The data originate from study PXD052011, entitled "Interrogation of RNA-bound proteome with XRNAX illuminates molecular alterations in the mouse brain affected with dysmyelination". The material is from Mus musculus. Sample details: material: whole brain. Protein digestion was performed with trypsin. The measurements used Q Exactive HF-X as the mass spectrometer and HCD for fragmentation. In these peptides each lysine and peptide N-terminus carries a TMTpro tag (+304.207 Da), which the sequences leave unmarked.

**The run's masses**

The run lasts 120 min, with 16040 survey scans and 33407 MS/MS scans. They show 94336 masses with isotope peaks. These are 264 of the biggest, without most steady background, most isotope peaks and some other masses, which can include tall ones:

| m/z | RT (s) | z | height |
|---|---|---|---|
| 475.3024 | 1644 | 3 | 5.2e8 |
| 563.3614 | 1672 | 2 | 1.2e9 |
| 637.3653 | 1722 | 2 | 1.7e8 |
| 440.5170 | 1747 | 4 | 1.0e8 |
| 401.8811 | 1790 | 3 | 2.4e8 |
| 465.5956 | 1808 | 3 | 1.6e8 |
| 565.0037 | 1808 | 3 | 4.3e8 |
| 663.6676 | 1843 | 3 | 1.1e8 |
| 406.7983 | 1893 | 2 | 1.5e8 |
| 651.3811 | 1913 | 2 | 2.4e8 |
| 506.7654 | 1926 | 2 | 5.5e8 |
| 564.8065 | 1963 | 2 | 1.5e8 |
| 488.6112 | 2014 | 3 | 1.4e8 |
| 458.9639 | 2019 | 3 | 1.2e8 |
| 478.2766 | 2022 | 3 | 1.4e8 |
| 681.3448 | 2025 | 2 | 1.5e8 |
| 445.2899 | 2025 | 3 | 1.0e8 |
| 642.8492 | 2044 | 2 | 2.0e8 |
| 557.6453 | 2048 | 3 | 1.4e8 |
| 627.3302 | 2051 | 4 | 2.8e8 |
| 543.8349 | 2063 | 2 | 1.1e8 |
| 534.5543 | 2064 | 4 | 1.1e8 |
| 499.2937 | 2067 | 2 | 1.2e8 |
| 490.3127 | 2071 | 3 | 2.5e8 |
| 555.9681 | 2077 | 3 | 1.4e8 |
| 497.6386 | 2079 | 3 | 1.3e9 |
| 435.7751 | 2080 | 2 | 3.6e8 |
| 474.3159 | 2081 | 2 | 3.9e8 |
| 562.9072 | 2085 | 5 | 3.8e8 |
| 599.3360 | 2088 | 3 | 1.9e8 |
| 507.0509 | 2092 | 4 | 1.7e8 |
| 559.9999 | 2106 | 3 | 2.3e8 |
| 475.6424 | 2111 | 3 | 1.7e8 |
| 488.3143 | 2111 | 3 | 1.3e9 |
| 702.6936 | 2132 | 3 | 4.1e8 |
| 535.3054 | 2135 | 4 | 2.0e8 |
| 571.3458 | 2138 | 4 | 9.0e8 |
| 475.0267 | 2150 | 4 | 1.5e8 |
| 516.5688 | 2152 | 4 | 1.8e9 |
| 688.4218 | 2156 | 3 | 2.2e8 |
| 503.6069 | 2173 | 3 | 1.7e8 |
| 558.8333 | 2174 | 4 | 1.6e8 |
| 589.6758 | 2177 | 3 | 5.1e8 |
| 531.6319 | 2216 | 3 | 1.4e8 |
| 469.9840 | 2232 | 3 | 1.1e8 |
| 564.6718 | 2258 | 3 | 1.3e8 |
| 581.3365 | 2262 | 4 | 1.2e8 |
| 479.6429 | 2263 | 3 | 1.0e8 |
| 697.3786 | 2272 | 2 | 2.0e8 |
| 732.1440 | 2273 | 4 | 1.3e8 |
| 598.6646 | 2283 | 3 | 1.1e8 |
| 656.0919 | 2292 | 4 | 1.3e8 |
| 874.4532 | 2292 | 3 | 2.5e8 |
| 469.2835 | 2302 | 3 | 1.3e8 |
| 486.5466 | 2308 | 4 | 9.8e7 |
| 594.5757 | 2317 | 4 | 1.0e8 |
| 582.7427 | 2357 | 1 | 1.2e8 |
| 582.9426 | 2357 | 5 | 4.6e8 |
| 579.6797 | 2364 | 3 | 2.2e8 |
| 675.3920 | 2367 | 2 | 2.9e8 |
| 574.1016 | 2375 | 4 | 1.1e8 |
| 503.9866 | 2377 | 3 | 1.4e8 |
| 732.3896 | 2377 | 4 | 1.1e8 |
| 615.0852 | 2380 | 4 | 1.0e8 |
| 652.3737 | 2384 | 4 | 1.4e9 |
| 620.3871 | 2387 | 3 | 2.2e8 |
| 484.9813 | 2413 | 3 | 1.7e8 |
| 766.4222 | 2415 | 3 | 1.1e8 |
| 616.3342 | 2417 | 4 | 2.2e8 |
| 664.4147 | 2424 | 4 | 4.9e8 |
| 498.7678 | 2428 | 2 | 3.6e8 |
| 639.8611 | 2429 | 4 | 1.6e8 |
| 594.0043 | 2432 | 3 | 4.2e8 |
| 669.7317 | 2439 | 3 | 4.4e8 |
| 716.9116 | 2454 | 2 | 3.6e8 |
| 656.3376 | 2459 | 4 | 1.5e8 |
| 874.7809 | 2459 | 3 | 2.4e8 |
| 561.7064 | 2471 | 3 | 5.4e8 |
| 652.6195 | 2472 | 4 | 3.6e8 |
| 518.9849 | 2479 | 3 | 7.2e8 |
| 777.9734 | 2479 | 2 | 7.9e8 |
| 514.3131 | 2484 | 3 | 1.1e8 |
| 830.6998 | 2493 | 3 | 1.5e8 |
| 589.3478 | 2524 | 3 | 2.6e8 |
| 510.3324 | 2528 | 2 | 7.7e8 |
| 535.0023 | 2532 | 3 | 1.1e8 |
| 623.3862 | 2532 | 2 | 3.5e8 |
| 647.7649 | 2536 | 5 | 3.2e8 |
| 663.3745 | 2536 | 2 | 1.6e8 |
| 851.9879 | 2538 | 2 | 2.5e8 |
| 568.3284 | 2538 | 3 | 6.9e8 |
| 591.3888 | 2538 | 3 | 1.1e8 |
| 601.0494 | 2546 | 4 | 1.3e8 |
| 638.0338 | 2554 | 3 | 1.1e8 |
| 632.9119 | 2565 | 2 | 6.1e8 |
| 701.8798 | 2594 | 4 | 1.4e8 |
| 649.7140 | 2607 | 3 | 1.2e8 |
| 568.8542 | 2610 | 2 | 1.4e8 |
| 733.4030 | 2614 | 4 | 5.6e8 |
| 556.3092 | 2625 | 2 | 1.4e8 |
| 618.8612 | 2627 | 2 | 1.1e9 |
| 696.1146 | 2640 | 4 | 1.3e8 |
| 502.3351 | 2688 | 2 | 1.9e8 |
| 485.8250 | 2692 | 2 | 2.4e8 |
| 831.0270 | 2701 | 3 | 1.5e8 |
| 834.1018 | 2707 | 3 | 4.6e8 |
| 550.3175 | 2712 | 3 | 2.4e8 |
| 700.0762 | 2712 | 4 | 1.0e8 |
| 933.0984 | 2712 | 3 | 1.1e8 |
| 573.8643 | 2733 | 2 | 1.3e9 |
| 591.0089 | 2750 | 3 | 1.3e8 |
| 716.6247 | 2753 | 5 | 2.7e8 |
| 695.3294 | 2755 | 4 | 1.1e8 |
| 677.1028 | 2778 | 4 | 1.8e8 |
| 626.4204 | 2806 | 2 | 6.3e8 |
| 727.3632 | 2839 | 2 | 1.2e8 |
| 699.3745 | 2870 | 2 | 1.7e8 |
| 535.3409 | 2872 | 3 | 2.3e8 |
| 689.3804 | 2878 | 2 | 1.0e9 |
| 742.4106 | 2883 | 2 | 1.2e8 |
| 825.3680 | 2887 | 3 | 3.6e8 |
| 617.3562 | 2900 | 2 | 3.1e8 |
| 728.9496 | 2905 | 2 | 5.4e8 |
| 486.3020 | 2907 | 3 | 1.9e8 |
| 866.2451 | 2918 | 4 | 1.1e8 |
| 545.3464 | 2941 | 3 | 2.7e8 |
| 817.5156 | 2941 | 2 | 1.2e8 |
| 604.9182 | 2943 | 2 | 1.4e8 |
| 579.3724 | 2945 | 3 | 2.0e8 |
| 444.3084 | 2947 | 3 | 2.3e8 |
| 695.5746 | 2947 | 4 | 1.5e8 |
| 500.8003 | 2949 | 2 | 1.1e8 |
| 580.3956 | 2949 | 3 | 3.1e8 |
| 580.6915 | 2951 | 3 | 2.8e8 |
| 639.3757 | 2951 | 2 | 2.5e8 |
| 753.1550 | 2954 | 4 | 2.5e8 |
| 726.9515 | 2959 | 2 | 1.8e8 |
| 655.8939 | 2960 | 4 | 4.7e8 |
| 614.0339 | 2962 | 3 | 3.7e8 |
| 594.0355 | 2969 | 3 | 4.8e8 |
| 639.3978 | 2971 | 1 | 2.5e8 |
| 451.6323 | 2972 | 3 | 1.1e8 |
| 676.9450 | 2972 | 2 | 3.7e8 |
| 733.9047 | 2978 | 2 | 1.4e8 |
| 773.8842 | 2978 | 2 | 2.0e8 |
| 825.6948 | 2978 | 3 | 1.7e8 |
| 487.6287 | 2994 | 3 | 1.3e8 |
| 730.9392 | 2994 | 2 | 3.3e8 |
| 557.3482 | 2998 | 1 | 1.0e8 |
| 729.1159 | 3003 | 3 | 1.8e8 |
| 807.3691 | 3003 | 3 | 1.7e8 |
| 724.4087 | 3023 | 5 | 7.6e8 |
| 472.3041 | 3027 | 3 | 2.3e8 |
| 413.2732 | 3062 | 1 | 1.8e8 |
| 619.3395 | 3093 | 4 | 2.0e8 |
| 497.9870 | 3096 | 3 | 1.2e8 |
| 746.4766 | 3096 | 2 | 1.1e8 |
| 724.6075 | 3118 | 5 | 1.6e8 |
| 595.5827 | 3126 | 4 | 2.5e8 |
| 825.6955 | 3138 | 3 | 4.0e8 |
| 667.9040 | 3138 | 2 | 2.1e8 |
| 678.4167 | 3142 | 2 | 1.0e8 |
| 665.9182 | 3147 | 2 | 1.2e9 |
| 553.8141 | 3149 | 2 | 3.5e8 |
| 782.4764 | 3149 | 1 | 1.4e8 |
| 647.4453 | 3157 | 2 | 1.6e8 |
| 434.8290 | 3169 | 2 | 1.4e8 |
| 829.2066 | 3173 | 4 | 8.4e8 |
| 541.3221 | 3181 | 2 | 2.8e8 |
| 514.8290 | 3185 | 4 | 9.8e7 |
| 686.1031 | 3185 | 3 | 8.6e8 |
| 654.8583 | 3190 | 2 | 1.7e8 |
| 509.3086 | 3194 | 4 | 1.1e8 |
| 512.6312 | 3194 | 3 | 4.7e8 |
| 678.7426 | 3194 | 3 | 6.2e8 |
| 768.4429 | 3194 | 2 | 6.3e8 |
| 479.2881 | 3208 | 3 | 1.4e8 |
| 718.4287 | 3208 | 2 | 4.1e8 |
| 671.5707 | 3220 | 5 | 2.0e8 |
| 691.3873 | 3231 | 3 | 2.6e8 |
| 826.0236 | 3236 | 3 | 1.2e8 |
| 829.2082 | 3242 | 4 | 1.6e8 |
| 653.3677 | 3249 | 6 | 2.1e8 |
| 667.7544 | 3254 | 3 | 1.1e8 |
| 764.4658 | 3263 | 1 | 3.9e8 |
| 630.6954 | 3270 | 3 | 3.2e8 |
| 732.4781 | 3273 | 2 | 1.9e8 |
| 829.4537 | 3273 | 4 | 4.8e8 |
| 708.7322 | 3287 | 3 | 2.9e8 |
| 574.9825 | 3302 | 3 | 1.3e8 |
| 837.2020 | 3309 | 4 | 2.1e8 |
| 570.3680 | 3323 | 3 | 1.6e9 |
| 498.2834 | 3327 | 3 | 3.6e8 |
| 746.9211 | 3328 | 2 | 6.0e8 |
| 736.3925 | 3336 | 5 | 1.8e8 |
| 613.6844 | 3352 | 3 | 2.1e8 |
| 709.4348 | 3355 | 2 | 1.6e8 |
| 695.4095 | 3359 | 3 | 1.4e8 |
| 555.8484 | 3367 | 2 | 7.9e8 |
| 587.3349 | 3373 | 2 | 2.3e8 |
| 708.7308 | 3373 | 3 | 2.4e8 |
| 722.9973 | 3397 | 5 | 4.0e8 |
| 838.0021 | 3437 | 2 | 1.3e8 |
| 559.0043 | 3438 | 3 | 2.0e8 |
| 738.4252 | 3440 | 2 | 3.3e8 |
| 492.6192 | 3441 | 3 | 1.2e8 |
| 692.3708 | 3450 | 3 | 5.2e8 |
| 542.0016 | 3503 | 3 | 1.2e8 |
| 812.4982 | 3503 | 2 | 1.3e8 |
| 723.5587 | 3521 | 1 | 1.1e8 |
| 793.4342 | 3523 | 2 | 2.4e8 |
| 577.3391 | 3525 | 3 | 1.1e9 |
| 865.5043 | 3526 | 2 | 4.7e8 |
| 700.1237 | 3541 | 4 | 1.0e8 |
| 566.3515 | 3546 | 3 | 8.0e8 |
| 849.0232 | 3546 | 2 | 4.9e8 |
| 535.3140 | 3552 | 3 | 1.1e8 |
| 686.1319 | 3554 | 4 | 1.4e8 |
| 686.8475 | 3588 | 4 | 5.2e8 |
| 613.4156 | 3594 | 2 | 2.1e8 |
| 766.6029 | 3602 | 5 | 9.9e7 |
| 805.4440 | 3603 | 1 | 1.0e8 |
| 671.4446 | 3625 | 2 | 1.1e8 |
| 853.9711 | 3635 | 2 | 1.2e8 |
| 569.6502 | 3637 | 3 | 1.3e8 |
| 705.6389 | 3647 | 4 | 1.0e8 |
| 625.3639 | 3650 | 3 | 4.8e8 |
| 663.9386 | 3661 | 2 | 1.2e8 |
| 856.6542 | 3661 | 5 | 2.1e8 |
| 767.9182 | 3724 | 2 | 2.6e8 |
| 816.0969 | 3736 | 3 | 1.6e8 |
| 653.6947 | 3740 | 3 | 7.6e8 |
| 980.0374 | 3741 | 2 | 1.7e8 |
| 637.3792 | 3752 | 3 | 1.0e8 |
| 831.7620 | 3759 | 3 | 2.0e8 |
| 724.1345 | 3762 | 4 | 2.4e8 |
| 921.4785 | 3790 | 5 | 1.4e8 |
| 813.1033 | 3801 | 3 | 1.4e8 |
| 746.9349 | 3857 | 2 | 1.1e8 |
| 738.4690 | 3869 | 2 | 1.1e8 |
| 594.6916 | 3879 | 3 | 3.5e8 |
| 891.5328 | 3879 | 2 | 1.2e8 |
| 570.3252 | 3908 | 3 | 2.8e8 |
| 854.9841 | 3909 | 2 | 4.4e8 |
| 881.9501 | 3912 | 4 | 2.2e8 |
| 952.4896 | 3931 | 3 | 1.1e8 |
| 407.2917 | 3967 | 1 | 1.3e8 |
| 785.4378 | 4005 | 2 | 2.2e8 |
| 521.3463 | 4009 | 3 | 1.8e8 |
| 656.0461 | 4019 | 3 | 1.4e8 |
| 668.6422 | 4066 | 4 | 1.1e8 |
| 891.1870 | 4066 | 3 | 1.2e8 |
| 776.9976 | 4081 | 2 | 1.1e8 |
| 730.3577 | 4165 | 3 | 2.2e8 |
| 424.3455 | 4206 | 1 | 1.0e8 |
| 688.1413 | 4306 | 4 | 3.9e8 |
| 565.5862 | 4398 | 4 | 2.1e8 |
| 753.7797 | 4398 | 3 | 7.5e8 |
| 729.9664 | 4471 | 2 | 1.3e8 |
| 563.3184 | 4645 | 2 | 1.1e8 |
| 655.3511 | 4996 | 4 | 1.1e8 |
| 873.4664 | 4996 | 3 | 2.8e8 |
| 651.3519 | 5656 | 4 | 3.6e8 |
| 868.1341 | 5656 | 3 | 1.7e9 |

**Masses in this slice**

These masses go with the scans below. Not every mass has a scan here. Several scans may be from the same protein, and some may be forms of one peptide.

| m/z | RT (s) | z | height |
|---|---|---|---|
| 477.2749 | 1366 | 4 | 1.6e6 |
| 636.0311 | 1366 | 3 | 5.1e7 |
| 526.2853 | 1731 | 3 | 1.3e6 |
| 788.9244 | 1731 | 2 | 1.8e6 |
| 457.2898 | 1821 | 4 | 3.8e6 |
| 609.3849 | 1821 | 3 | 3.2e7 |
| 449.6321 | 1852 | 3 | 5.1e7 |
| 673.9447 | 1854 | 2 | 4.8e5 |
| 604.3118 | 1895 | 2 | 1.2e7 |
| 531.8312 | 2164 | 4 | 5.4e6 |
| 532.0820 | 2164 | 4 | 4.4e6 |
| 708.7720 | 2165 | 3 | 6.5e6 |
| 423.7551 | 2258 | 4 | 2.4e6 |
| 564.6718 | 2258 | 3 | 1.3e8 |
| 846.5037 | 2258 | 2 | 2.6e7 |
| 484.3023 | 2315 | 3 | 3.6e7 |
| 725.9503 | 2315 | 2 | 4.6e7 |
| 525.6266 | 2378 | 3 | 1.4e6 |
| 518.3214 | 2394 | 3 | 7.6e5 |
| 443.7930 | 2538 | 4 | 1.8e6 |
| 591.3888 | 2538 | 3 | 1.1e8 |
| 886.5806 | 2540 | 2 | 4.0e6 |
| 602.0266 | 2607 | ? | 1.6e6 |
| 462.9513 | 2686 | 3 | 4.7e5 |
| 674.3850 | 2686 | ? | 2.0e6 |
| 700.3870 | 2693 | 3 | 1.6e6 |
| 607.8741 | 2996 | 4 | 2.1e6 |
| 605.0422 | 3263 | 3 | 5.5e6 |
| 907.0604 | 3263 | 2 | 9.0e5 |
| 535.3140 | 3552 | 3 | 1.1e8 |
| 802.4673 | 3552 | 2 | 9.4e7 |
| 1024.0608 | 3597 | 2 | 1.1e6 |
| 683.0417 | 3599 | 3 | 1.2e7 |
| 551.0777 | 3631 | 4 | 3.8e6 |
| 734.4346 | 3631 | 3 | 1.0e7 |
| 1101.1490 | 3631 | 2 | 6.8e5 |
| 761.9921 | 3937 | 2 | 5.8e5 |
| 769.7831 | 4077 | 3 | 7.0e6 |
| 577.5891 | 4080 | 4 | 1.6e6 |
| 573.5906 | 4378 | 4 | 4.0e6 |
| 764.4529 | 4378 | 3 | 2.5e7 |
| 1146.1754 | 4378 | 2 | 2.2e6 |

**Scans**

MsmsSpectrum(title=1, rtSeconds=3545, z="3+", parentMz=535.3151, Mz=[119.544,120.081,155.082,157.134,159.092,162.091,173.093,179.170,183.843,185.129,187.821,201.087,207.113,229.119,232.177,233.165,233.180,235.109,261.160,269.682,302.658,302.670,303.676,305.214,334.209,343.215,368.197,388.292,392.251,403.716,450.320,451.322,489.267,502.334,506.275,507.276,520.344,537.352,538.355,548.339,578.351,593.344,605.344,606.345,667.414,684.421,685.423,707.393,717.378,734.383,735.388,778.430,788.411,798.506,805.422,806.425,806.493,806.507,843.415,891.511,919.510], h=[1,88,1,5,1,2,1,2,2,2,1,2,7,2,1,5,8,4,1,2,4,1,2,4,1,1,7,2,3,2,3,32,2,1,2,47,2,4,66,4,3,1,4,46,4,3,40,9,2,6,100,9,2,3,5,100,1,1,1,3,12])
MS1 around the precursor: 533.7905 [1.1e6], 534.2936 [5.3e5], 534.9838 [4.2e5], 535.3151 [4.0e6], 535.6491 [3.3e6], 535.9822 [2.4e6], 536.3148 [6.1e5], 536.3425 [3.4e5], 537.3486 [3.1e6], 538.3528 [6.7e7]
First choice: SDVEAIFSK 0.99
Source protein: Heterogeneous nuclear ribonucleoproteins C1/C2 (Hnrnpc, Q9Z204)
Peak assignments:
120.081: F immonium
157.134: internal-AI-CO
173.093: internal-EA-CO
185.129: internal-AI
201.087: internal-EA
207.113: internal-FS-CO
229.119: internal-VE
233.165: internal-IF-CO
235.109: internal-FS
261.160: internal-IF
269.682: y2++
305.214: tag ion
334.209: y3-H2O++
343.215: y3++
392.251: b1
451.322: y1
489.267: b2-H2O
507.276: b2
520.344: y2-H2O
538.355: y2
578.351: a3
606.345: b3
667.414: y3-H2O
685.423: y3
707.393: a4
717.378: b4-H2O
735.388: b4
778.430: a5
788.411: b5-H2O
798.506: y4
806.425: b5
891.511: a6
919.510: b6

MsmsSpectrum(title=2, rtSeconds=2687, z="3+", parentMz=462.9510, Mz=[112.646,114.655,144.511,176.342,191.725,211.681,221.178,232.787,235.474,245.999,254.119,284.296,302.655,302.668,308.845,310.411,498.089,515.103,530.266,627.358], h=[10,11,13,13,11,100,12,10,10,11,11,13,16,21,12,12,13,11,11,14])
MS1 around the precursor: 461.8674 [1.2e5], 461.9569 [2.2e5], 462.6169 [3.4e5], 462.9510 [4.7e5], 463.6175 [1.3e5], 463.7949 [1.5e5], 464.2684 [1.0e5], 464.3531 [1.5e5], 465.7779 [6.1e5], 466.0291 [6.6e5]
First choice: no reliable match

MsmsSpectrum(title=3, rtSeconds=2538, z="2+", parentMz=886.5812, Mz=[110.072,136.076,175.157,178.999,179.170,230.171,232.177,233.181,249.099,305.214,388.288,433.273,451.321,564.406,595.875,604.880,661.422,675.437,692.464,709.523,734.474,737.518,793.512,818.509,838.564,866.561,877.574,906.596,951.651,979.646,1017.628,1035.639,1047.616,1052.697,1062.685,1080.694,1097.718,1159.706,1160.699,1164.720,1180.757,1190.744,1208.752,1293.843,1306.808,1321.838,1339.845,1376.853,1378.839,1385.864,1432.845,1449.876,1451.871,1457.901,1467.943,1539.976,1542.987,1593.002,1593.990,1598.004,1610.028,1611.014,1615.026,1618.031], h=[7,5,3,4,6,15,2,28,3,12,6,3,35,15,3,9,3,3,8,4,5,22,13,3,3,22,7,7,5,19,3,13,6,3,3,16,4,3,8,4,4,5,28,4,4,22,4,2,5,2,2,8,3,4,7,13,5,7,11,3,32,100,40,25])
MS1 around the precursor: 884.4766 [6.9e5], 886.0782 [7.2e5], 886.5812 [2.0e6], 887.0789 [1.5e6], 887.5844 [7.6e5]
First choice: KELTQIK 0.99
Source protein: Heterogeneous nuclear ribonucleoproteins C1/C2 (Hnrnpc, Q9Z204) (or a close relative)
Peak assignments:
305.214: tag ion
451.321: y1
564.406: y2
595.875: b5-H2O++
604.880: b5++
661.422: b6++
675.437: y3-NH3
692.464: y3
709.523: a1
737.518: b1
793.512: y4
838.564: a2
866.561: b2
877.574: p-H2O++
906.596: y5
951.651: a3
979.646: b3
1017.628: y6-H2O
1035.639: y6
1052.697: a4
1062.685: b4-H2O
1080.694: b4
1180.757: a5
1190.744: b5-H2O
1208.752: b5
1293.843: a6
1321.838: b6

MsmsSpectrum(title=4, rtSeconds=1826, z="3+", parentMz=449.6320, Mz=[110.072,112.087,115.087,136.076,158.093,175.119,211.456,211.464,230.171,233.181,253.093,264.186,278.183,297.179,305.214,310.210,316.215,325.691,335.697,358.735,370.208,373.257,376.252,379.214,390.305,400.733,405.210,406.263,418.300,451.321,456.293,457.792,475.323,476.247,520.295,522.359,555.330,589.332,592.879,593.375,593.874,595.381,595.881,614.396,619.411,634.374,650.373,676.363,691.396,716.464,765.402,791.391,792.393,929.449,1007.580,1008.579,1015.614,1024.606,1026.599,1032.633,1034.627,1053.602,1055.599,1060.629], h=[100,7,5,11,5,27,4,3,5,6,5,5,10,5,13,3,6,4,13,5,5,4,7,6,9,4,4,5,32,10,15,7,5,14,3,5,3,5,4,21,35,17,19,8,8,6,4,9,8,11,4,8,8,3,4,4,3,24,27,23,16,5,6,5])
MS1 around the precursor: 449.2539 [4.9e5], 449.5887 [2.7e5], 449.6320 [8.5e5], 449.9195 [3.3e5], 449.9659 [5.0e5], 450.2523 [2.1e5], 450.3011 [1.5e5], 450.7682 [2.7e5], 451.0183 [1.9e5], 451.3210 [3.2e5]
First choice: AVRPPAK 0.90
Source protein: Nucleolar and coiled-body phosphoprotein 1 (Nolc1, E9Q5C9)
Peak assignments:
112.087: R-NH3 immonium
305.214: tag ion
310.210: y3++
316.215: b3++
358.735: y4++
376.252: b1
451.321: y1
475.323: b2
522.359: y2
614.396: b3-NH3
619.411: y3
716.464: y4

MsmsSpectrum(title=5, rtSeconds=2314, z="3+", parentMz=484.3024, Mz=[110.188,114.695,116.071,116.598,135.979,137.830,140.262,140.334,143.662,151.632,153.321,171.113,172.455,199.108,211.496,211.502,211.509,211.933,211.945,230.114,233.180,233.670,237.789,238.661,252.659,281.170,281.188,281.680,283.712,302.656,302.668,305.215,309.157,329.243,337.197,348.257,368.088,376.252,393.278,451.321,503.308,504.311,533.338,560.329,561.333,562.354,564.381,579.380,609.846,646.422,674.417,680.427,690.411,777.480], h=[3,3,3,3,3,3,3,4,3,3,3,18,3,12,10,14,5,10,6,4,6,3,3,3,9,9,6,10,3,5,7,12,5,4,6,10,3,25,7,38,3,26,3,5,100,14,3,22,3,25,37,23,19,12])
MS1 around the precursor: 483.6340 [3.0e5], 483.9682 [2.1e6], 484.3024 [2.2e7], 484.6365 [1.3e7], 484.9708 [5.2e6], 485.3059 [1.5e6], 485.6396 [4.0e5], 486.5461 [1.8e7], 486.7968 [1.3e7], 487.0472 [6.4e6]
First choice: AQGLPTQK 0.99
Source protein: Nucleolar and coiled-body phosphoprotein 1 (Nolc1, E9Q5C9)
Peak assignments:
171.113: internal-GL
199.108: internal-PT
230.114: internal-TQ
281.680: y2-NH3++
305.215: tag ion
348.257: a1
376.252: b1
451.321: y1
504.311: b2
533.338: a3
561.333: b3
562.354: y2-NH3
579.380: y2
646.422: a4
674.417: b4
680.427: y3
777.480: y4

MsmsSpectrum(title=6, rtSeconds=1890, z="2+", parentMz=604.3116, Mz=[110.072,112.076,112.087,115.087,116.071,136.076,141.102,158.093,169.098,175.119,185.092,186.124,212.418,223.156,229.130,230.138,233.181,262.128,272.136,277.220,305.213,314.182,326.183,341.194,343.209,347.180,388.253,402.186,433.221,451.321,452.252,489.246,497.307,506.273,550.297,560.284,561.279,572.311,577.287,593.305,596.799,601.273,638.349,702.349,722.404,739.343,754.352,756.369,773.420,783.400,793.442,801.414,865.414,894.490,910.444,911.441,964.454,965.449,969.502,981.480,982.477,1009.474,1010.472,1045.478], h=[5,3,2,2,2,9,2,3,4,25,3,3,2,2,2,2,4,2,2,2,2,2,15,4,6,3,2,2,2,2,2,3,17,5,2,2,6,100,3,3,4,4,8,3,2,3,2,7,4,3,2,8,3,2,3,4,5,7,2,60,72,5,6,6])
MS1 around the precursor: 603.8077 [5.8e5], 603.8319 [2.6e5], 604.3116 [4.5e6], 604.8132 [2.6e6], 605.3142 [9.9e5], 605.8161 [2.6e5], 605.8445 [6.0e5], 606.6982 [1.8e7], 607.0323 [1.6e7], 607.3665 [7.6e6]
First choice: M(ox)YSYPAR 0.99
Source protein: Heterogeneous nuclear ribonucleoproteins C1/C2 (Hnrnpc, Q9Z204)
Peak assignments:
112.087: R-NH3 immonium
136.076: Y immonium
158.093: y1-NH3
175.119: y1
229.130: y2-NH3
305.213: tag ion
326.183: y3-NH3
343.209: y3
452.252: b1
489.246: y4-NH3
506.273: y4
572.311: p-CH4SO++
593.305: y5
638.349: b3-CH4SO
702.349: b3
739.343: y6-NH3
756.369: y6
801.414: b4-CH4SO
865.414: b4
969.502: b6-CH4SO

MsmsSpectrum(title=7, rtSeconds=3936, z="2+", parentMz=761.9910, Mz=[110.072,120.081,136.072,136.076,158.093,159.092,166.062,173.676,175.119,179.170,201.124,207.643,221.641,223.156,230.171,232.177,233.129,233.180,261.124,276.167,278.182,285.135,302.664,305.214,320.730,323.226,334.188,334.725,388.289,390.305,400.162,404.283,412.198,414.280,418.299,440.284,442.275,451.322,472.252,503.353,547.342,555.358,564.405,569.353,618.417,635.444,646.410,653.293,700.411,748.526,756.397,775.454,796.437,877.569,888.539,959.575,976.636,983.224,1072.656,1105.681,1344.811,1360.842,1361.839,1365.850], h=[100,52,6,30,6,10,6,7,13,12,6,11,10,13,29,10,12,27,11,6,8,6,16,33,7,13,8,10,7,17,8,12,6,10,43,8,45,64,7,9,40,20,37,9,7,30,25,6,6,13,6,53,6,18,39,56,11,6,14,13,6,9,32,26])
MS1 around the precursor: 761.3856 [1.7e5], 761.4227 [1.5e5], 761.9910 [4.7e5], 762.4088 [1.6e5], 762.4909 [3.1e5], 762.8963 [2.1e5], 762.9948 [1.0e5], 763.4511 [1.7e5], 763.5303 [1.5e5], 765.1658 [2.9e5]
First choice: LEVELALK 0.99
Source protein: RB1-inducible coiled-coil protein 1 (Rb1cc1, Q9ESK9)
Peak assignments:
305.214: tag ion
390.305: a1
418.299: b1
451.322: y1
547.342: b2
564.405: y2
618.417: a3
635.444: y3
646.410: b3
748.526: y4
775.454: b4
877.569: y5
888.539: b5
959.575: b6
976.636: y6
1072.656: b7
1105.681: y7

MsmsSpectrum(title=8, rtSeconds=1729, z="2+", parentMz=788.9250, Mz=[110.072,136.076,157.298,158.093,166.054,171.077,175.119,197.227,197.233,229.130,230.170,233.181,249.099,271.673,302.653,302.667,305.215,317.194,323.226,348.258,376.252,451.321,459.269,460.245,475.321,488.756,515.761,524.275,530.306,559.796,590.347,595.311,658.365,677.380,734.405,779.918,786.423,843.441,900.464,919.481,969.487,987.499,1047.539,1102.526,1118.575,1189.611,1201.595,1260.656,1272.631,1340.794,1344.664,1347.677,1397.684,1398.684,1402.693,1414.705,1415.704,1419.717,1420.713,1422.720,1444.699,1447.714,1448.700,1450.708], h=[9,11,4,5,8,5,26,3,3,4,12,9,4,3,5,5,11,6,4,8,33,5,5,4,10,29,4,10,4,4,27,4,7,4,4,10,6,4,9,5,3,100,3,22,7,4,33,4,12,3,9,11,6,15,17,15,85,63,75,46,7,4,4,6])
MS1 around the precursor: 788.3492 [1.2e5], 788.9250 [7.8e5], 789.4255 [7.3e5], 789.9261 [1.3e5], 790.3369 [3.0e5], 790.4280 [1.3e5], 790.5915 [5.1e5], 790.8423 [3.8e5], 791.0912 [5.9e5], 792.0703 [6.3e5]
First choice: AVDSGGQGAAAAAAR 0.99
Source protein: Ubiquitin carboxyl-terminal hydrolase MINDY-2 (Mindy2, Q6PDI6)
Peak assignments:
158.093: y1-NH3
175.119: y1
229.130: y2-NH3
305.215: tag ion
317.194: y3
348.258: a1
376.252: b1
459.269: y5
475.321: b2
530.306: y6
590.347: b3
658.365: y8
677.380: b4
734.405: b5
779.918: p-H2O++
786.423: y9
843.441: y10
900.464: y11
919.481: b7
969.487: y12-H2O
987.499: y12
1047.539: b9
1102.526: y13
1118.575: b10
1189.611: b11
1201.595: y14
1260.656: b12

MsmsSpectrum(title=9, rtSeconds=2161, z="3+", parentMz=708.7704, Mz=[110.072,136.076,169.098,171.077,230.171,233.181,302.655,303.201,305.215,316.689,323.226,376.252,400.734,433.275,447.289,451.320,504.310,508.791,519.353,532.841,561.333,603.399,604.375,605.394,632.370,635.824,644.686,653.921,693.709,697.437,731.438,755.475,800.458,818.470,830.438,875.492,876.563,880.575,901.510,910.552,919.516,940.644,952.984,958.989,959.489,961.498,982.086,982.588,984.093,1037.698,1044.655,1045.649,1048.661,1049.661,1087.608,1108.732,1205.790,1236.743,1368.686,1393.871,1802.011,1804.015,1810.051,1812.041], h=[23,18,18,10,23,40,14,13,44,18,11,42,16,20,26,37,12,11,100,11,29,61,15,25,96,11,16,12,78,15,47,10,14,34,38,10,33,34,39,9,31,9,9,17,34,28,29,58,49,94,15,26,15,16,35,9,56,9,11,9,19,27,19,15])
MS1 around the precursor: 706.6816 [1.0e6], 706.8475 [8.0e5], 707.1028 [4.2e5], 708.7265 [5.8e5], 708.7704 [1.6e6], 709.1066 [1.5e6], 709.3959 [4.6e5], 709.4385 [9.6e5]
First choice: AAGGAVSTPAPGKK 0.99
Source protein: Nucleolar and coiled-body phosphoprotein 1 (Nolc1, E9Q5C9)
Peak assignments:
169.098: internal-PA
305.215: tag ion
376.252: b1
447.289: b2
451.320: y1
504.310: b3
519.353: y4++
561.333: b4
603.399: y6++
604.375: a5
632.370: b5
653.921: y7++
697.437: y8++
731.438: b6
755.475: internal-PAPGK
800.458: b7-H2O
818.470: b7
901.510: b8-H2O
919.516: b8
940.644: y3
1037.698: y4
1087.608: b10
1108.732: y5
1205.790: y6
1393.871: y8

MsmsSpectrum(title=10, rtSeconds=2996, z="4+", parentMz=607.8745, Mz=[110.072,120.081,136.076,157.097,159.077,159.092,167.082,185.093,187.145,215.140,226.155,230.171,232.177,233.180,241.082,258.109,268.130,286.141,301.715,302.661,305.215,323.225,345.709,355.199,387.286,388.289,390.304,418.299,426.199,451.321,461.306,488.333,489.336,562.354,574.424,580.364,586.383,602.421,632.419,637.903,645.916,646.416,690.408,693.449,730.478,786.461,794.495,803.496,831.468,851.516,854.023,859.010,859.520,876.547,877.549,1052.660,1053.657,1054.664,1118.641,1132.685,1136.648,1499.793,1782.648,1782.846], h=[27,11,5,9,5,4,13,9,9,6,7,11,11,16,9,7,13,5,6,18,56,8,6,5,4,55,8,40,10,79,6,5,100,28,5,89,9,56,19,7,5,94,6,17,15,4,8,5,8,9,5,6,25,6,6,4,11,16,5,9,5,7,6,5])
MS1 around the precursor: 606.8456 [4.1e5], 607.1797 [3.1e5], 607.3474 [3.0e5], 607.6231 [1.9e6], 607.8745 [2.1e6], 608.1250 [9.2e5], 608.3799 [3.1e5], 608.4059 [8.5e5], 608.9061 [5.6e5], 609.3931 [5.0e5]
First choice: LALQEKPSTGTLEK isolated at M+1 0.99
Source protein: Glypican-1 (Gpc1, Q9QZF2)
Peak assignments:
157.097: internal-PS-CO
159.077: internal-TG
167.082: internal-PS-H2O
185.093: internal-PS
187.145: internal-TL-CO
215.140: internal-TL
258.109: internal-QE
268.130: internal-PST-H2O
286.141: internal-PST
305.215: tag ion
390.304: a1
418.299: b1
451.321: y1
489.336: b2
562.354: y2-H2O
574.424: a3
580.364: y2
602.421: b3
637.903: b6-NH3++
646.416: b6++
690.408: internal-QEK
693.449: y3
730.478: b4
794.495: y4
803.496: internal-LQEK
851.516: y5
859.010: b11-H2O++
859.520: b5
1118.641: y8-H2O
1136.648: y8

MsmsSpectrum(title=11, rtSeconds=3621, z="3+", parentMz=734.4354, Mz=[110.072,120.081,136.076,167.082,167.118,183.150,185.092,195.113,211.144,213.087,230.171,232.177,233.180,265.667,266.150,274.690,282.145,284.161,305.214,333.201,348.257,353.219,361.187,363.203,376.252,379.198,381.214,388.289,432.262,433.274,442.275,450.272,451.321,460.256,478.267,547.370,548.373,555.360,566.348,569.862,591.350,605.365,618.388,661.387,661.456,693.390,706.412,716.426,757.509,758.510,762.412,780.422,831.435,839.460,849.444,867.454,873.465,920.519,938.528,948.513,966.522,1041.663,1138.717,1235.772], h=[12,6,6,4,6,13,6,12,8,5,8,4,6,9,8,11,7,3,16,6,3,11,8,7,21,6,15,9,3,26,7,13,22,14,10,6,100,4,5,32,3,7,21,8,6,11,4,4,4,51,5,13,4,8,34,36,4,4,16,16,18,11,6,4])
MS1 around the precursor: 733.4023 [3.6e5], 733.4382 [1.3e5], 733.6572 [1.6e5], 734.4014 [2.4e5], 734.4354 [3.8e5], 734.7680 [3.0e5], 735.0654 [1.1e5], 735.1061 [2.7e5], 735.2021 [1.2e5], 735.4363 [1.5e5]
First choice: AGPYSSVPPPSVPLPK 0.99
Source protein: Nucleolar and coiled-body phosphoprotein 1 (Nolc1, E9Q5C9)
Peak assignments:
136.076: Y immonium
167.082: internal-PS-H2O
167.118: internal-PP-CO
183.150: internal-PL-CO
185.092: internal-PS
195.113: internal-PP
211.144: internal-PL
266.150: internal-SVP-H2O
274.690: y2++
282.145: internal-PPS
284.161: internal-SVP
305.214: tag ion
348.257: a1
376.252: b1
379.198: internal-PPPS
381.214: internal-SVPP
433.274: b2
451.321: y1
478.267: internal-PPPSV
548.373: y2
569.862: y8++
591.350: internal-PPSVPL
618.388: y9++
661.456: y3
693.390: b4
758.510: y4
762.412: b5-H2O
780.422: b5
839.460: a6
849.444: b6-H2O
867.454: b6
938.528: a7
948.513: b7-H2O
966.522: b7
1041.663: y7
1138.717: y8
1235.772: y9

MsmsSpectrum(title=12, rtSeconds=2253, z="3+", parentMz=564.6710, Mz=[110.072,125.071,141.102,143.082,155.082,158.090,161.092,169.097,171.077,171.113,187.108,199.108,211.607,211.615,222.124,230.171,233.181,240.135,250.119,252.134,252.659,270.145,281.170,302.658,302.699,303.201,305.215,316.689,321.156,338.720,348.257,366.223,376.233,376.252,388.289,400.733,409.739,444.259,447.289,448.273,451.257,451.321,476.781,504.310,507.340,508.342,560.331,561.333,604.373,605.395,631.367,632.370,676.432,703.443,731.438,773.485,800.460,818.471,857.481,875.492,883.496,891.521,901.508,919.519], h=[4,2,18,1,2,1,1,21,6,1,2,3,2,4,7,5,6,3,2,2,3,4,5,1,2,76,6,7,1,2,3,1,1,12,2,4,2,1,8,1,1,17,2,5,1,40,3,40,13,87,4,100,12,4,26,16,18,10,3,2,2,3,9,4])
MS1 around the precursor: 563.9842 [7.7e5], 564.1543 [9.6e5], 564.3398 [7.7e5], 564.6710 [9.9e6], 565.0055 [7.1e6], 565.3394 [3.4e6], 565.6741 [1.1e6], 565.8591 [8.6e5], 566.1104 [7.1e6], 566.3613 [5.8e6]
Relative to scan 9, this peptide measures about 432.30 Da lighter. Shared peaks include scan 9's b2, b3, b4, b5, b6, b7, b8 and y1. Shifted by that mass, divided by the ion's charge: scan 9's y3 to 508.342 (y2 here), y4 to 605.395 (y3 here), y4++ to 303.201 (y3++ here), y5 to 676.432 (y4 here), y6 to 773.485 (y5 here).
First choice: AAGGAVSTPAPGK 0.99
Source protein: Nucleolar and coiled-body phosphoprotein 1 (Nolc1, E9Q5C9)
Peak assignments:
141.102: internal-PA-CO
155.082: internal-PG
169.097: internal-PA
171.113: internal-AV
187.108: internal-VS
199.108: internal-TP
252.134: internal-TPA-H2O
270.145: internal-TPA
303.201: y3++
305.215: tag ion
338.720: y4++
348.257: a1
376.252: b1
447.289: b2
451.321: y1
504.310: b3
508.342: y2
561.333: b4
604.373: a5
605.395: y3
632.370: b5
676.432: y4
703.443: a6
731.438: b6
773.485: y5
800.460: b7-H2O
818.471: b7
891.521: a8
901.508: b8-H2O
919.519: b8

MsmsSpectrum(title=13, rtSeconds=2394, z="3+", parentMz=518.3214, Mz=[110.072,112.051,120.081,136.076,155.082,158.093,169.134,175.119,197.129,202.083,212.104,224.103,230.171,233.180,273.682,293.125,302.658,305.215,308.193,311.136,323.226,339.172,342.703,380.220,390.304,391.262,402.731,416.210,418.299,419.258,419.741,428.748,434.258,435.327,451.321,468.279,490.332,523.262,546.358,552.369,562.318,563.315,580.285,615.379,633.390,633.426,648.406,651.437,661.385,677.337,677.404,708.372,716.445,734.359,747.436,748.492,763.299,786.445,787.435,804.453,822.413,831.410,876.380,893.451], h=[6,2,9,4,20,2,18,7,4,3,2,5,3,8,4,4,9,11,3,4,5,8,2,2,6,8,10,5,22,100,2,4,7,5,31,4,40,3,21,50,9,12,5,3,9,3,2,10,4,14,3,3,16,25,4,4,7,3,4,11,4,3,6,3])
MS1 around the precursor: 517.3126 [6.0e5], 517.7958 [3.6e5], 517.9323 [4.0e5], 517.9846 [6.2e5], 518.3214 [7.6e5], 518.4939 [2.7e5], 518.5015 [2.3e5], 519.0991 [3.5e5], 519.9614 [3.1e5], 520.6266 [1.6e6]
First choice: LQSNGPVTK isolated at M+1 0.99
Source protein: Nucleolar and coiled-body phosphoprotein 1 (Nolc1, E9Q5C9)
Peak assignments:
305.215: tag ion
390.304: a1
418.299: b1
451.321: y1
546.358: b2
552.369: y2
615.379: b3-H2O
633.390: b3
633.426: y3-H2O
651.437: y3
747.436: b4
748.492: y4
786.445: b5-H2O
787.435: b5-NH3
804.453: b5

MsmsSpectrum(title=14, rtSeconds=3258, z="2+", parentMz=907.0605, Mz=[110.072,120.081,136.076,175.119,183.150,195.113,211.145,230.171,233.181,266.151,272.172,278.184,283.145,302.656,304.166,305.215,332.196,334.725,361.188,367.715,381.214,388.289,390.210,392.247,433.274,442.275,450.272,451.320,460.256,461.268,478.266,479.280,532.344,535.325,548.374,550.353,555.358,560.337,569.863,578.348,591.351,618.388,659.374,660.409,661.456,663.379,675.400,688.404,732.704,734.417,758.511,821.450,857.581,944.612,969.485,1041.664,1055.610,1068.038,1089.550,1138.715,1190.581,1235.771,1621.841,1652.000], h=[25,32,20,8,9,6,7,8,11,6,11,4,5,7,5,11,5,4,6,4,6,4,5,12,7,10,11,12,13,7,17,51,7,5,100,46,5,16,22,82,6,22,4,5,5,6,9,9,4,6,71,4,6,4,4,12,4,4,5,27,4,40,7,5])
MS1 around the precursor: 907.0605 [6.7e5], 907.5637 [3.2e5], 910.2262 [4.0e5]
Relative to scan 11, the neutral mass is about 388.18 Da lighter. The peaks in common include that scan's y2, y3, y4, y7, y8, y8++, y9 and y9++. Moved by the same mass: scan 11's b5 to 392.247 (b1 here), b6 to 479.280 (b2 here), b7 to 578.348 (b3 here).
First choice: SSVPPPSVPLPK 0.99
Source protein: Nucleolar and coiled-body phosphoprotein 1 (Nolc1, E9Q5C9)
Peak assignments:
183.150: internal-PL-CO
195.113: internal-PP
211.145: internal-PL
305.215: tag ion
381.214: internal-SVPP
392.247: b1
451.320: y1
461.268: b2-H2O
478.266: internal-PPPSV
479.280: b2
548.374: y2
550.353: a3
560.337: b3-H2O
569.863: y8++
578.348: b3
591.351: internal-PPSVPL
618.388: y9++
661.456: y3
675.400: b4
758.511: y4
857.581: y5
944.612: y6
1041.664: y7
1055.610: b8
1138.715: y8
1235.771: y9

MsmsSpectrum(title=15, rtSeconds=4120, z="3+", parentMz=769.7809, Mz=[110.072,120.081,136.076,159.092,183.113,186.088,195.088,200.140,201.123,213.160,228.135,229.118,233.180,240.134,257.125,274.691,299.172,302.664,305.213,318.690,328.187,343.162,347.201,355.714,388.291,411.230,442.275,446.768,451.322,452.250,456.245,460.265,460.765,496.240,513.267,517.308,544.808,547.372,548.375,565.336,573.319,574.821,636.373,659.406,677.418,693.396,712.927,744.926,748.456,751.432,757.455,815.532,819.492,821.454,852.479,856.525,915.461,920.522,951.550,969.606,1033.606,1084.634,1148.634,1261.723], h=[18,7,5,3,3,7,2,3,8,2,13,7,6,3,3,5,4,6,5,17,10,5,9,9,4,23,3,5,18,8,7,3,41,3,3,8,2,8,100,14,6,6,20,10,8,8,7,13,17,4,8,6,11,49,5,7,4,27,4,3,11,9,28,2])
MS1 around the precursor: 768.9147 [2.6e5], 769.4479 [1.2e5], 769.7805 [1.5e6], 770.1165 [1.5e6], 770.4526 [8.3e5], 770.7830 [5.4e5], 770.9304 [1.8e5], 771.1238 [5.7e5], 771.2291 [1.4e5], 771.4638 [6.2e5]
First choice: M(ox)IAGQVLDINLAAEPK 0.99
Source protein: Heterogeneous nuclear ribonucleoproteins C1/C2 (Hnrnpc, Q9Z204)
Peak assignments:
186.088: internal-GQ
200.140: internal-QV-CO
201.123: internal-LD-CO
213.160: internal-VL
228.135: internal-QV
229.118: internal-LD
257.125: internal-AGQ
274.691: y2++
299.172: internal-NLA
305.213: tag ion
328.187: internal-VLD
343.162: internal-DIN
451.322: y1
452.250: b1
456.245: internal-QVLD
548.375: y2
565.336: b2
636.373: b3
659.406: y3-H2O
677.418: y3
693.396: b4
748.456: y4
757.455: b5-CH4SO
819.492: y5
821.454: b5
856.525: b6-CH4SO
920.522: b6
969.606: b7-CH4SO
1033.606: b7
1084.634: b8-CH4SO
1148.634: b8
1261.723: b9

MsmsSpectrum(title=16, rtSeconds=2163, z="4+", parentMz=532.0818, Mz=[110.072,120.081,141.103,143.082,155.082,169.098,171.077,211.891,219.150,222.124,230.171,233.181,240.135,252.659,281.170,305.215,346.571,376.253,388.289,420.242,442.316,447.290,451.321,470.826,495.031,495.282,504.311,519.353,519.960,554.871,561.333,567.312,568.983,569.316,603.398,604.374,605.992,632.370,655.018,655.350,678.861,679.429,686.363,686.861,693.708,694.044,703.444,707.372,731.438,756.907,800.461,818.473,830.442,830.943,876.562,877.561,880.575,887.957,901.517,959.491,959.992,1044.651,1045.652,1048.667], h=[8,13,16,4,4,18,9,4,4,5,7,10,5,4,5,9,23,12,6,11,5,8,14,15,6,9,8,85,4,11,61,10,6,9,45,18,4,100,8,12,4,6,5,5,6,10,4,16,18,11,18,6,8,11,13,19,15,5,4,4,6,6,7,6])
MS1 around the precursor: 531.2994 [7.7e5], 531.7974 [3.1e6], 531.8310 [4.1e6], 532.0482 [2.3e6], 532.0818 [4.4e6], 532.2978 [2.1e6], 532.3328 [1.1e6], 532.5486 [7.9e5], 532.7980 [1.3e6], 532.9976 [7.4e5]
First choice: AAGGAVSTPAPGKK isolated at M+1 0.99
Source protein: Nucleolar and coiled-body phosphoprotein 1 (Nolc1, E9Q5C9)
Peak assignments:
141.103: internal-PA-CO
155.082: internal-PG
169.098: internal-PA
305.215: tag ion
346.571: y4+++
376.253: b1
442.316: y2++
447.290: b2
451.321: y1
470.826: y3++
504.311: b3
519.353: y4++
554.871: y5++
561.333: b4
603.398: y6++
604.374: a5
632.370: b5
703.444: a6
731.438: b6
800.461: b7-H2O
818.473: b7
901.517: b8-H2O

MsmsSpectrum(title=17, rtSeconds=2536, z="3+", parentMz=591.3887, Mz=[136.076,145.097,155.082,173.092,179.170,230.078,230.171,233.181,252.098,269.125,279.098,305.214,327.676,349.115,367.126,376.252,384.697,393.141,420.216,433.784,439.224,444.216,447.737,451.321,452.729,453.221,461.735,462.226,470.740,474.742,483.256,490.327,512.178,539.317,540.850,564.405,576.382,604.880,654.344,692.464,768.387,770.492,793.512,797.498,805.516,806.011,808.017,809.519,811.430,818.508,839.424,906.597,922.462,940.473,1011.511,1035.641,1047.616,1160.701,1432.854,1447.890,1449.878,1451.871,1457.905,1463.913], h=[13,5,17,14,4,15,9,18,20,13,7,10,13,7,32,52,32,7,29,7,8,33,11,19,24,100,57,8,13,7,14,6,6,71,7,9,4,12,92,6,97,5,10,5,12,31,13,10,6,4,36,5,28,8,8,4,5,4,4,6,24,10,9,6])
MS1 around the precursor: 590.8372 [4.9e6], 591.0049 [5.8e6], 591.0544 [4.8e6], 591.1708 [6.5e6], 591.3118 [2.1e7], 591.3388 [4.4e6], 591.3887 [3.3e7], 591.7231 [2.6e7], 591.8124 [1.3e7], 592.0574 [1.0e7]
The same neutral mass as scan 3, at another charge and at about the same time. Shared peaks include that scan's b5++, y1, y2, y3, y4, y5 and y6.
First choice: KELTQIK 0.90
Source protein: Heterogeneous nuclear ribonucleoproteins C1/C2 (Hnrnpc, Q9Z204) (or a close relative)
Peak assignments:
305.214: tag ion
433.784: b2++
451.321: y1
490.327: b3++
540.850: b4++
564.405: y2
604.880: b5++
692.464: y3
793.512: y4
906.597: y5
1035.641: y6

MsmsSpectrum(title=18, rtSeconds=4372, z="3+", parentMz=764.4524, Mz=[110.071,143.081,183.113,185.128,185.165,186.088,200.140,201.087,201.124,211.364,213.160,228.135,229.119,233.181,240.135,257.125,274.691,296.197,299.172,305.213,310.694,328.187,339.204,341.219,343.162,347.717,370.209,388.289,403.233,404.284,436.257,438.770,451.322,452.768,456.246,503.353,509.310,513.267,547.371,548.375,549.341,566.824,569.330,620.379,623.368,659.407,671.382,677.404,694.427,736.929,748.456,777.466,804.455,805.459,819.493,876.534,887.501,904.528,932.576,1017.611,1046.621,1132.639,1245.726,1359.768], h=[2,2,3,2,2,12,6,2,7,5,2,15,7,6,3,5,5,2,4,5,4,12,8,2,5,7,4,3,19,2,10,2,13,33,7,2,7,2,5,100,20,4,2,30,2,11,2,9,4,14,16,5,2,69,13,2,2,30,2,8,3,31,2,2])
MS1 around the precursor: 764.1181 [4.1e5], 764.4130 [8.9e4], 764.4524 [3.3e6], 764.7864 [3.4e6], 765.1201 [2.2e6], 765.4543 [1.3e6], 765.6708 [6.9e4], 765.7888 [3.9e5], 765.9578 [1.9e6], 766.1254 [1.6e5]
Against scan 15, the neutral mass is about 15.99 Da lighter. Recurring here: that scan's y1, y2, y2++, y4 and y5. Shifted by that mass: that scan's b1 to 436.257, b2 to 549.341, b3 to 620.379, b4 to 677.404, b5 to 805.459.
First choice: MIAGQVLDINLAAEPK 0.99
Source protein: Heterogeneous nuclear ribonucleoproteins C1/C2 (Hnrnpc, Q9Z204)
Peak assignments:
143.081: internal-AA
185.128: internal-IA
185.165: internal-VL-CO
186.088: internal-GQ
200.140: internal-QV-CO
201.087: internal-AE
201.124: internal-LD-CO
213.160: internal-VL
228.135: internal-QV
229.119: internal-LD
257.125: internal-AGQ
274.691: y2++
299.172: internal-NLA
305.213: tag ion
328.187: internal-VLD
341.219: internal-QVL
343.162: internal-DIN
370.209: internal-IAGQ
436.257: b1
451.322: y1
456.246: internal-QVLD
548.375: y2
549.341: b2
620.379: b3
659.407: y3-H2O
677.404: b4
748.456: y4
777.466: a5
805.459: b5
819.493: y5
876.534: a6
887.501: b6-NH3
904.528: b6
932.576: y6
1017.611: b7
1046.621: y7
1132.639: b8
1245.726: b9
1359.768: b10

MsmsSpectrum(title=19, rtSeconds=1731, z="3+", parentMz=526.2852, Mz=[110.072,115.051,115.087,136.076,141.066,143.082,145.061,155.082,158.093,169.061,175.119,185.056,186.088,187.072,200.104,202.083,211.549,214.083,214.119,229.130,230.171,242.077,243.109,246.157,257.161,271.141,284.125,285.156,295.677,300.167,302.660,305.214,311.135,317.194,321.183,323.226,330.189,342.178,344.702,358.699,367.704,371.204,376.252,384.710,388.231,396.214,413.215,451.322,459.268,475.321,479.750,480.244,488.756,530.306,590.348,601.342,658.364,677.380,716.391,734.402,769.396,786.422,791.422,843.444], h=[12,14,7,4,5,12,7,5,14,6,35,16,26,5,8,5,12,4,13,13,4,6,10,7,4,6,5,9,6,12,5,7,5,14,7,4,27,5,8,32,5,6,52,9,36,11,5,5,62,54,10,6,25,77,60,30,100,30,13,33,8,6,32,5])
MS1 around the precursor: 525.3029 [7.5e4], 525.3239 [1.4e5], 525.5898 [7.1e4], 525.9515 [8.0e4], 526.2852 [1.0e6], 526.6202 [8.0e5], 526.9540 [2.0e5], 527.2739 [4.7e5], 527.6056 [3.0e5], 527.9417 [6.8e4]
The same neutral mass as scan 8, at another charge and at about the same time. Recurring here: that scan's b5, y1, y3, y5, y6, y8, y9 and y10.
First choice: AVDSGGQGAAAAAAR 0.99
Source protein: Ubiquitin carboxyl-terminal hydrolase MINDY-2 (Mindy2, Q6PDI6)
Peak assignments:
115.051: internal-GG
115.087: internal-AA-CO
143.082: internal-AA
145.061: internal-SG
158.093: y1-NH3
175.119: y1
186.088: internal-GQ
200.104: internal-GAA
202.083: internal-SGG
214.119: internal-AAA
229.130: y2-NH3
243.109: internal-GGQ
246.157: y2
271.141: internal-GAAA
285.156: internal-AAAA
300.167: y3-NH3
305.214: tag ion
317.194: y3
371.204: y4-NH3
376.252: b1
388.231: y4
459.268: y5
475.321: b2
530.306: y6
590.348: b3
601.342: y7
658.364: y8
677.380: b4
716.391: b5-H2O
734.402: b5
769.396: y9-NH3
786.422: y9
791.422: b6
843.444: y10

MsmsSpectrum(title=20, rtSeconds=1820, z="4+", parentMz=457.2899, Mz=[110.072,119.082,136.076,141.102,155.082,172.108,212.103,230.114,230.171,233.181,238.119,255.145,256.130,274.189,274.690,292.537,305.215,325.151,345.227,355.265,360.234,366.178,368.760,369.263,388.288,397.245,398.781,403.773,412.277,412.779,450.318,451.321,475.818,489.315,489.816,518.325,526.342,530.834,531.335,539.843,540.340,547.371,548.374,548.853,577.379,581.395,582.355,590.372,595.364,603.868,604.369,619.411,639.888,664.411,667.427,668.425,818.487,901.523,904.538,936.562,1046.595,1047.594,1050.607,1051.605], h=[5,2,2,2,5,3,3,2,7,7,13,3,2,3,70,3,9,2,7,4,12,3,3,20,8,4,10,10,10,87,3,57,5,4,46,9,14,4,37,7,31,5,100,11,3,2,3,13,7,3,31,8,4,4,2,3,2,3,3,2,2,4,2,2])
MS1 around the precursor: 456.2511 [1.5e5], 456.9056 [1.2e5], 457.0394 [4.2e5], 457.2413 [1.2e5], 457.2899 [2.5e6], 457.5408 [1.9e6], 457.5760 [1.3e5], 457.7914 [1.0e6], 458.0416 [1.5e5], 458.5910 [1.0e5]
First choice: KSPGTQAPK 0.99
Source protein: Nucleolar and coiled-body phosphoprotein 1 (Nolc1, E9Q5C9)
Peak assignments:
155.082: internal-PG
212.103: internal-TQ-H2O
230.114: internal-TQ
238.119: internal-PGT-H2O
256.130: internal-PGT
274.690: y2++
305.215: tag ion
369.263: b1++
403.773: b2-H2O++
412.779: b2++
451.321: y1
489.816: b4++
531.335: b5-H2O++
540.340: b5++
548.374: y2
595.364: b6-H2O++
604.369: b6++
619.411: y3
639.888: b7++

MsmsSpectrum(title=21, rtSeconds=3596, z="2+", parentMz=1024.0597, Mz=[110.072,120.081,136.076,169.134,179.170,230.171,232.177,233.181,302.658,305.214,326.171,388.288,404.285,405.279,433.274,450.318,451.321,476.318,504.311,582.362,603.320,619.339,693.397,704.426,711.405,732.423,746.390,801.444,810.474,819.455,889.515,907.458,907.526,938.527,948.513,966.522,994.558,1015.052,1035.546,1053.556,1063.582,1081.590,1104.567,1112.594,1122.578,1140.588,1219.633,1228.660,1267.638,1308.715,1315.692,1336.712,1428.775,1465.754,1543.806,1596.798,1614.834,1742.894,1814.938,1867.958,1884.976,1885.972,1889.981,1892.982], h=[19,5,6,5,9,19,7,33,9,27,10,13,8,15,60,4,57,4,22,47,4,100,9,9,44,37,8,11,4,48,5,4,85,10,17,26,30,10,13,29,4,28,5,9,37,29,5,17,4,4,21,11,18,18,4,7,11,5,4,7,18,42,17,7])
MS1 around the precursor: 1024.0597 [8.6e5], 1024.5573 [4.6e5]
First choice: QADLSFSSPVEMK 0.99
Source protein: Heterogeneous nuclear ribonucleoproteins C1/C2 (Hnrnpc, Q9Z204)
Peak assignments:
120.081: F immonium
305.214: tag ion
326.171: internal-PVE
405.279: a1
433.274: b1
451.321: y1
476.318: a2
504.311: b2
582.362: y2
619.339: b3
693.397: y3-H2O
704.426: a4
711.405: y3
732.423: b4
801.444: b5-H2O
810.474: y4
819.455: b5
889.515: y5-H2O
907.526: y5
938.527: a6
948.513: b6-H2O
966.522: b6
994.558: y6
1015.052: p-H2O++
1035.546: b7-H2O
1053.556: b7
1063.582: y7-H2O
1081.590: y7
1112.594: a8
1122.578: b8-H2O
1140.588: b8
1219.633: b9-H2O
1228.660: y8
1308.715: a10
1315.692: y9
1336.712: b10
1428.775: y10
1465.754: b11
1543.806: y11
1596.798: b12
1614.834: y12

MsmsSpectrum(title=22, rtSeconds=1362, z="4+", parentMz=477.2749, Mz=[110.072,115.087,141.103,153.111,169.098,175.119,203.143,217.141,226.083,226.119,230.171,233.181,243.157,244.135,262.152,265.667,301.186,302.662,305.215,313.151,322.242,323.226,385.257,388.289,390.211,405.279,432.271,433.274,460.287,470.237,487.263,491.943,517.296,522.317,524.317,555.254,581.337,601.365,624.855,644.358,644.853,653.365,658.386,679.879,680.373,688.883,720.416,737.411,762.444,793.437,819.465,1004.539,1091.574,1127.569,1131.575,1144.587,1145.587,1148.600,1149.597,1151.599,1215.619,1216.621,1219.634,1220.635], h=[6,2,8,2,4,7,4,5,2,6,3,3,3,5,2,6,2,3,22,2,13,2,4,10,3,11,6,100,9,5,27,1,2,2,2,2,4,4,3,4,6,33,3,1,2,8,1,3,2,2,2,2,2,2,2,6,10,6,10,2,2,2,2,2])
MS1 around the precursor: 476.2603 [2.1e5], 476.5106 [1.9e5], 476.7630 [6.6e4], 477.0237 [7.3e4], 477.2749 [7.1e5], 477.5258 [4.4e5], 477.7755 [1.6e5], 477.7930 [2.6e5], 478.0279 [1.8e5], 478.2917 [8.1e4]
First choice: QPAGSNQKPQSR 0.99
Source protein: Nucleolar and coiled-body phosphoprotein 1 (Nolc1, E9Q5C9)
Peak assignments:
141.103: internal-PA-CO
169.098: internal-PA
175.119: y1
226.119: internal-PQ
244.135: y4++
262.152: y2
305.215: tag ion
313.151: internal-PQS
390.211: y3
405.279: a1
433.274: b1
460.287: y5++
470.237: y4-NH3
487.263: y4
491.943: y11+++
524.317: y6++
555.254: internal-PAGSNQ
581.337: y7++
601.365: b3
624.855: y8++
644.358: y9-H2O++
644.853: y9-NH3++
653.365: y9++
658.386: b4
679.879: y10-H2O++
680.373: y10-NH3++
688.883: y10++
737.411: y11++
762.444: internal-SNQK

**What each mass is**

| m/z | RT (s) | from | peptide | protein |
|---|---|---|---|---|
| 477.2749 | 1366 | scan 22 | QPAGSNQKPQSR | Nolc1 |
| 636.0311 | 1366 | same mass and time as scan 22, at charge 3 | QPAGSNQKPQSR | Nolc1 |
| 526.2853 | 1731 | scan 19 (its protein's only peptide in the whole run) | AVDSGGQGAAAAAAR | Mindy2 (rests on one peptide) |
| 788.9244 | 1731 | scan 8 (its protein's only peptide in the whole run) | AVDSGGQGAAAAAAR | Mindy2 (rests on one peptide) |
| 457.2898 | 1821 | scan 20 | KSPGTQAPK | Nolc1 |
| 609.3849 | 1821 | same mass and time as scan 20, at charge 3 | KSPGTQAPK | Nolc1 |
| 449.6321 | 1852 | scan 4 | AVRPPAK | Nolc1 |
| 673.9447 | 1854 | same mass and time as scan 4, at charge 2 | AVRPPAK | Nolc1 |
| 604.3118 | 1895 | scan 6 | M(ox)YSYPAR | Hnrnpc |
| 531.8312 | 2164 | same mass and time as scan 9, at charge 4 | AAGGAVSTPAPGKK | Nolc1 |
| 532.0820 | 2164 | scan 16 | AAGGAVSTPAPGKK isolated at M+1 | Nolc1 |
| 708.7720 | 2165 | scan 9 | AAGGAVSTPAPGKK | Nolc1 |
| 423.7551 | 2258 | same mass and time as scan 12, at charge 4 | AAGGAVSTPAPGK | Nolc1 |
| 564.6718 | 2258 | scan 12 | AAGGAVSTPAPGK | Nolc1 |
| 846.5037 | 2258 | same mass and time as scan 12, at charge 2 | AAGGAVSTPAPGK | Nolc1 |
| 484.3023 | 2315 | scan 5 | AQGLPTQK | Nolc1 |
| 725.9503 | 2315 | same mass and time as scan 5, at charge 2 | AQGLPTQK | Nolc1 |
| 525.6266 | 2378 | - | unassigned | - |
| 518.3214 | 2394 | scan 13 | LQSNGPVTK isolated at M+1 | Nolc1 |
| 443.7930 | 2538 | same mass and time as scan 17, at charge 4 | KELTQIK | Hnrnpc (or a close relative) |
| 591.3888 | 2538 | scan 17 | KELTQIK | Hnrnpc (or a close relative) |
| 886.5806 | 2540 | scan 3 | KELTQIK | Hnrnpc (or a close relative) |
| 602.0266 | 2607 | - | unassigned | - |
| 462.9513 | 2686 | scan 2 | unassigned | - |
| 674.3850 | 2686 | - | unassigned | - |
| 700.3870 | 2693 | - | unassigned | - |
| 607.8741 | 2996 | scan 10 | LALQEKPSTGTLEK isolated at M+1 | Gpc1 |
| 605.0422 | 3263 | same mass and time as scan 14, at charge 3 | SSVPPPSVPLPK | Nolc1 |
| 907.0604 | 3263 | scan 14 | SSVPPPSVPLPK | Nolc1 |
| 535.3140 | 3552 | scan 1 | SDVEAIFSK | Hnrnpc |
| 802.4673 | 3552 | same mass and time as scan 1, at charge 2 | SDVEAIFSK | Hnrnpc |
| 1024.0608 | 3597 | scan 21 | QADLSFSSPVEMK | Hnrnpc |
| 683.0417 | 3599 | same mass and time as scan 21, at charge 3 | QADLSFSSPVEMK | Hnrnpc |
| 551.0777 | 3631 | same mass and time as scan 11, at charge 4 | AGPYSSVPPPSVPLPK | Nolc1 |
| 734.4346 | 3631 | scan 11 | AGPYSSVPPPSVPLPK | Nolc1 |
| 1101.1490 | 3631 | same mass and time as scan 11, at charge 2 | AGPYSSVPPPSVPLPK | Nolc1 |
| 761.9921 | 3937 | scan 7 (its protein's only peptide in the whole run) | LEVELALK | Rb1cc1 (rests on one peptide) |
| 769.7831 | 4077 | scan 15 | M(ox)IAGQVLDINLAAEPK | Hnrnpc |
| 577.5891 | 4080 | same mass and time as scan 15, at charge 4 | M(ox)IAGQVLDINLAAEPK | Hnrnpc |
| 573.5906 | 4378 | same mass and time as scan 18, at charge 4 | MIAGQVLDINLAAEPK | Hnrnpc |
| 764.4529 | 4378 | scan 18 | MIAGQVLDINLAAEPK | Hnrnpc |
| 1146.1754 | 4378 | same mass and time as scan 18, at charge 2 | MIAGQVLDINLAAEPK | Hnrnpc |

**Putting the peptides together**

- Scans 1, 3, 6, 15, 17, 18 and 21: 5 peptides of Heterogeneous nuclear ribonucleoproteins C1/C2 (Hnrnpc, Q9Z204). These scans cover residues 31-39, 74-89, 136-142, 199-205 and 225-237 of its 313 residues. 1 of the peptides could also come from a close relative.
- Scans 4, 5, 9, 11, 12, 13, 14, 16, 20 and 22: 9 peptides of Nucleolar and coiled-body phosphoprotein 1 (Nolc1, E9Q5C9). These scans cover residues 69-77, 100-107, 161-167, 295-319, 414-425 and 497-510 of its 702 residues.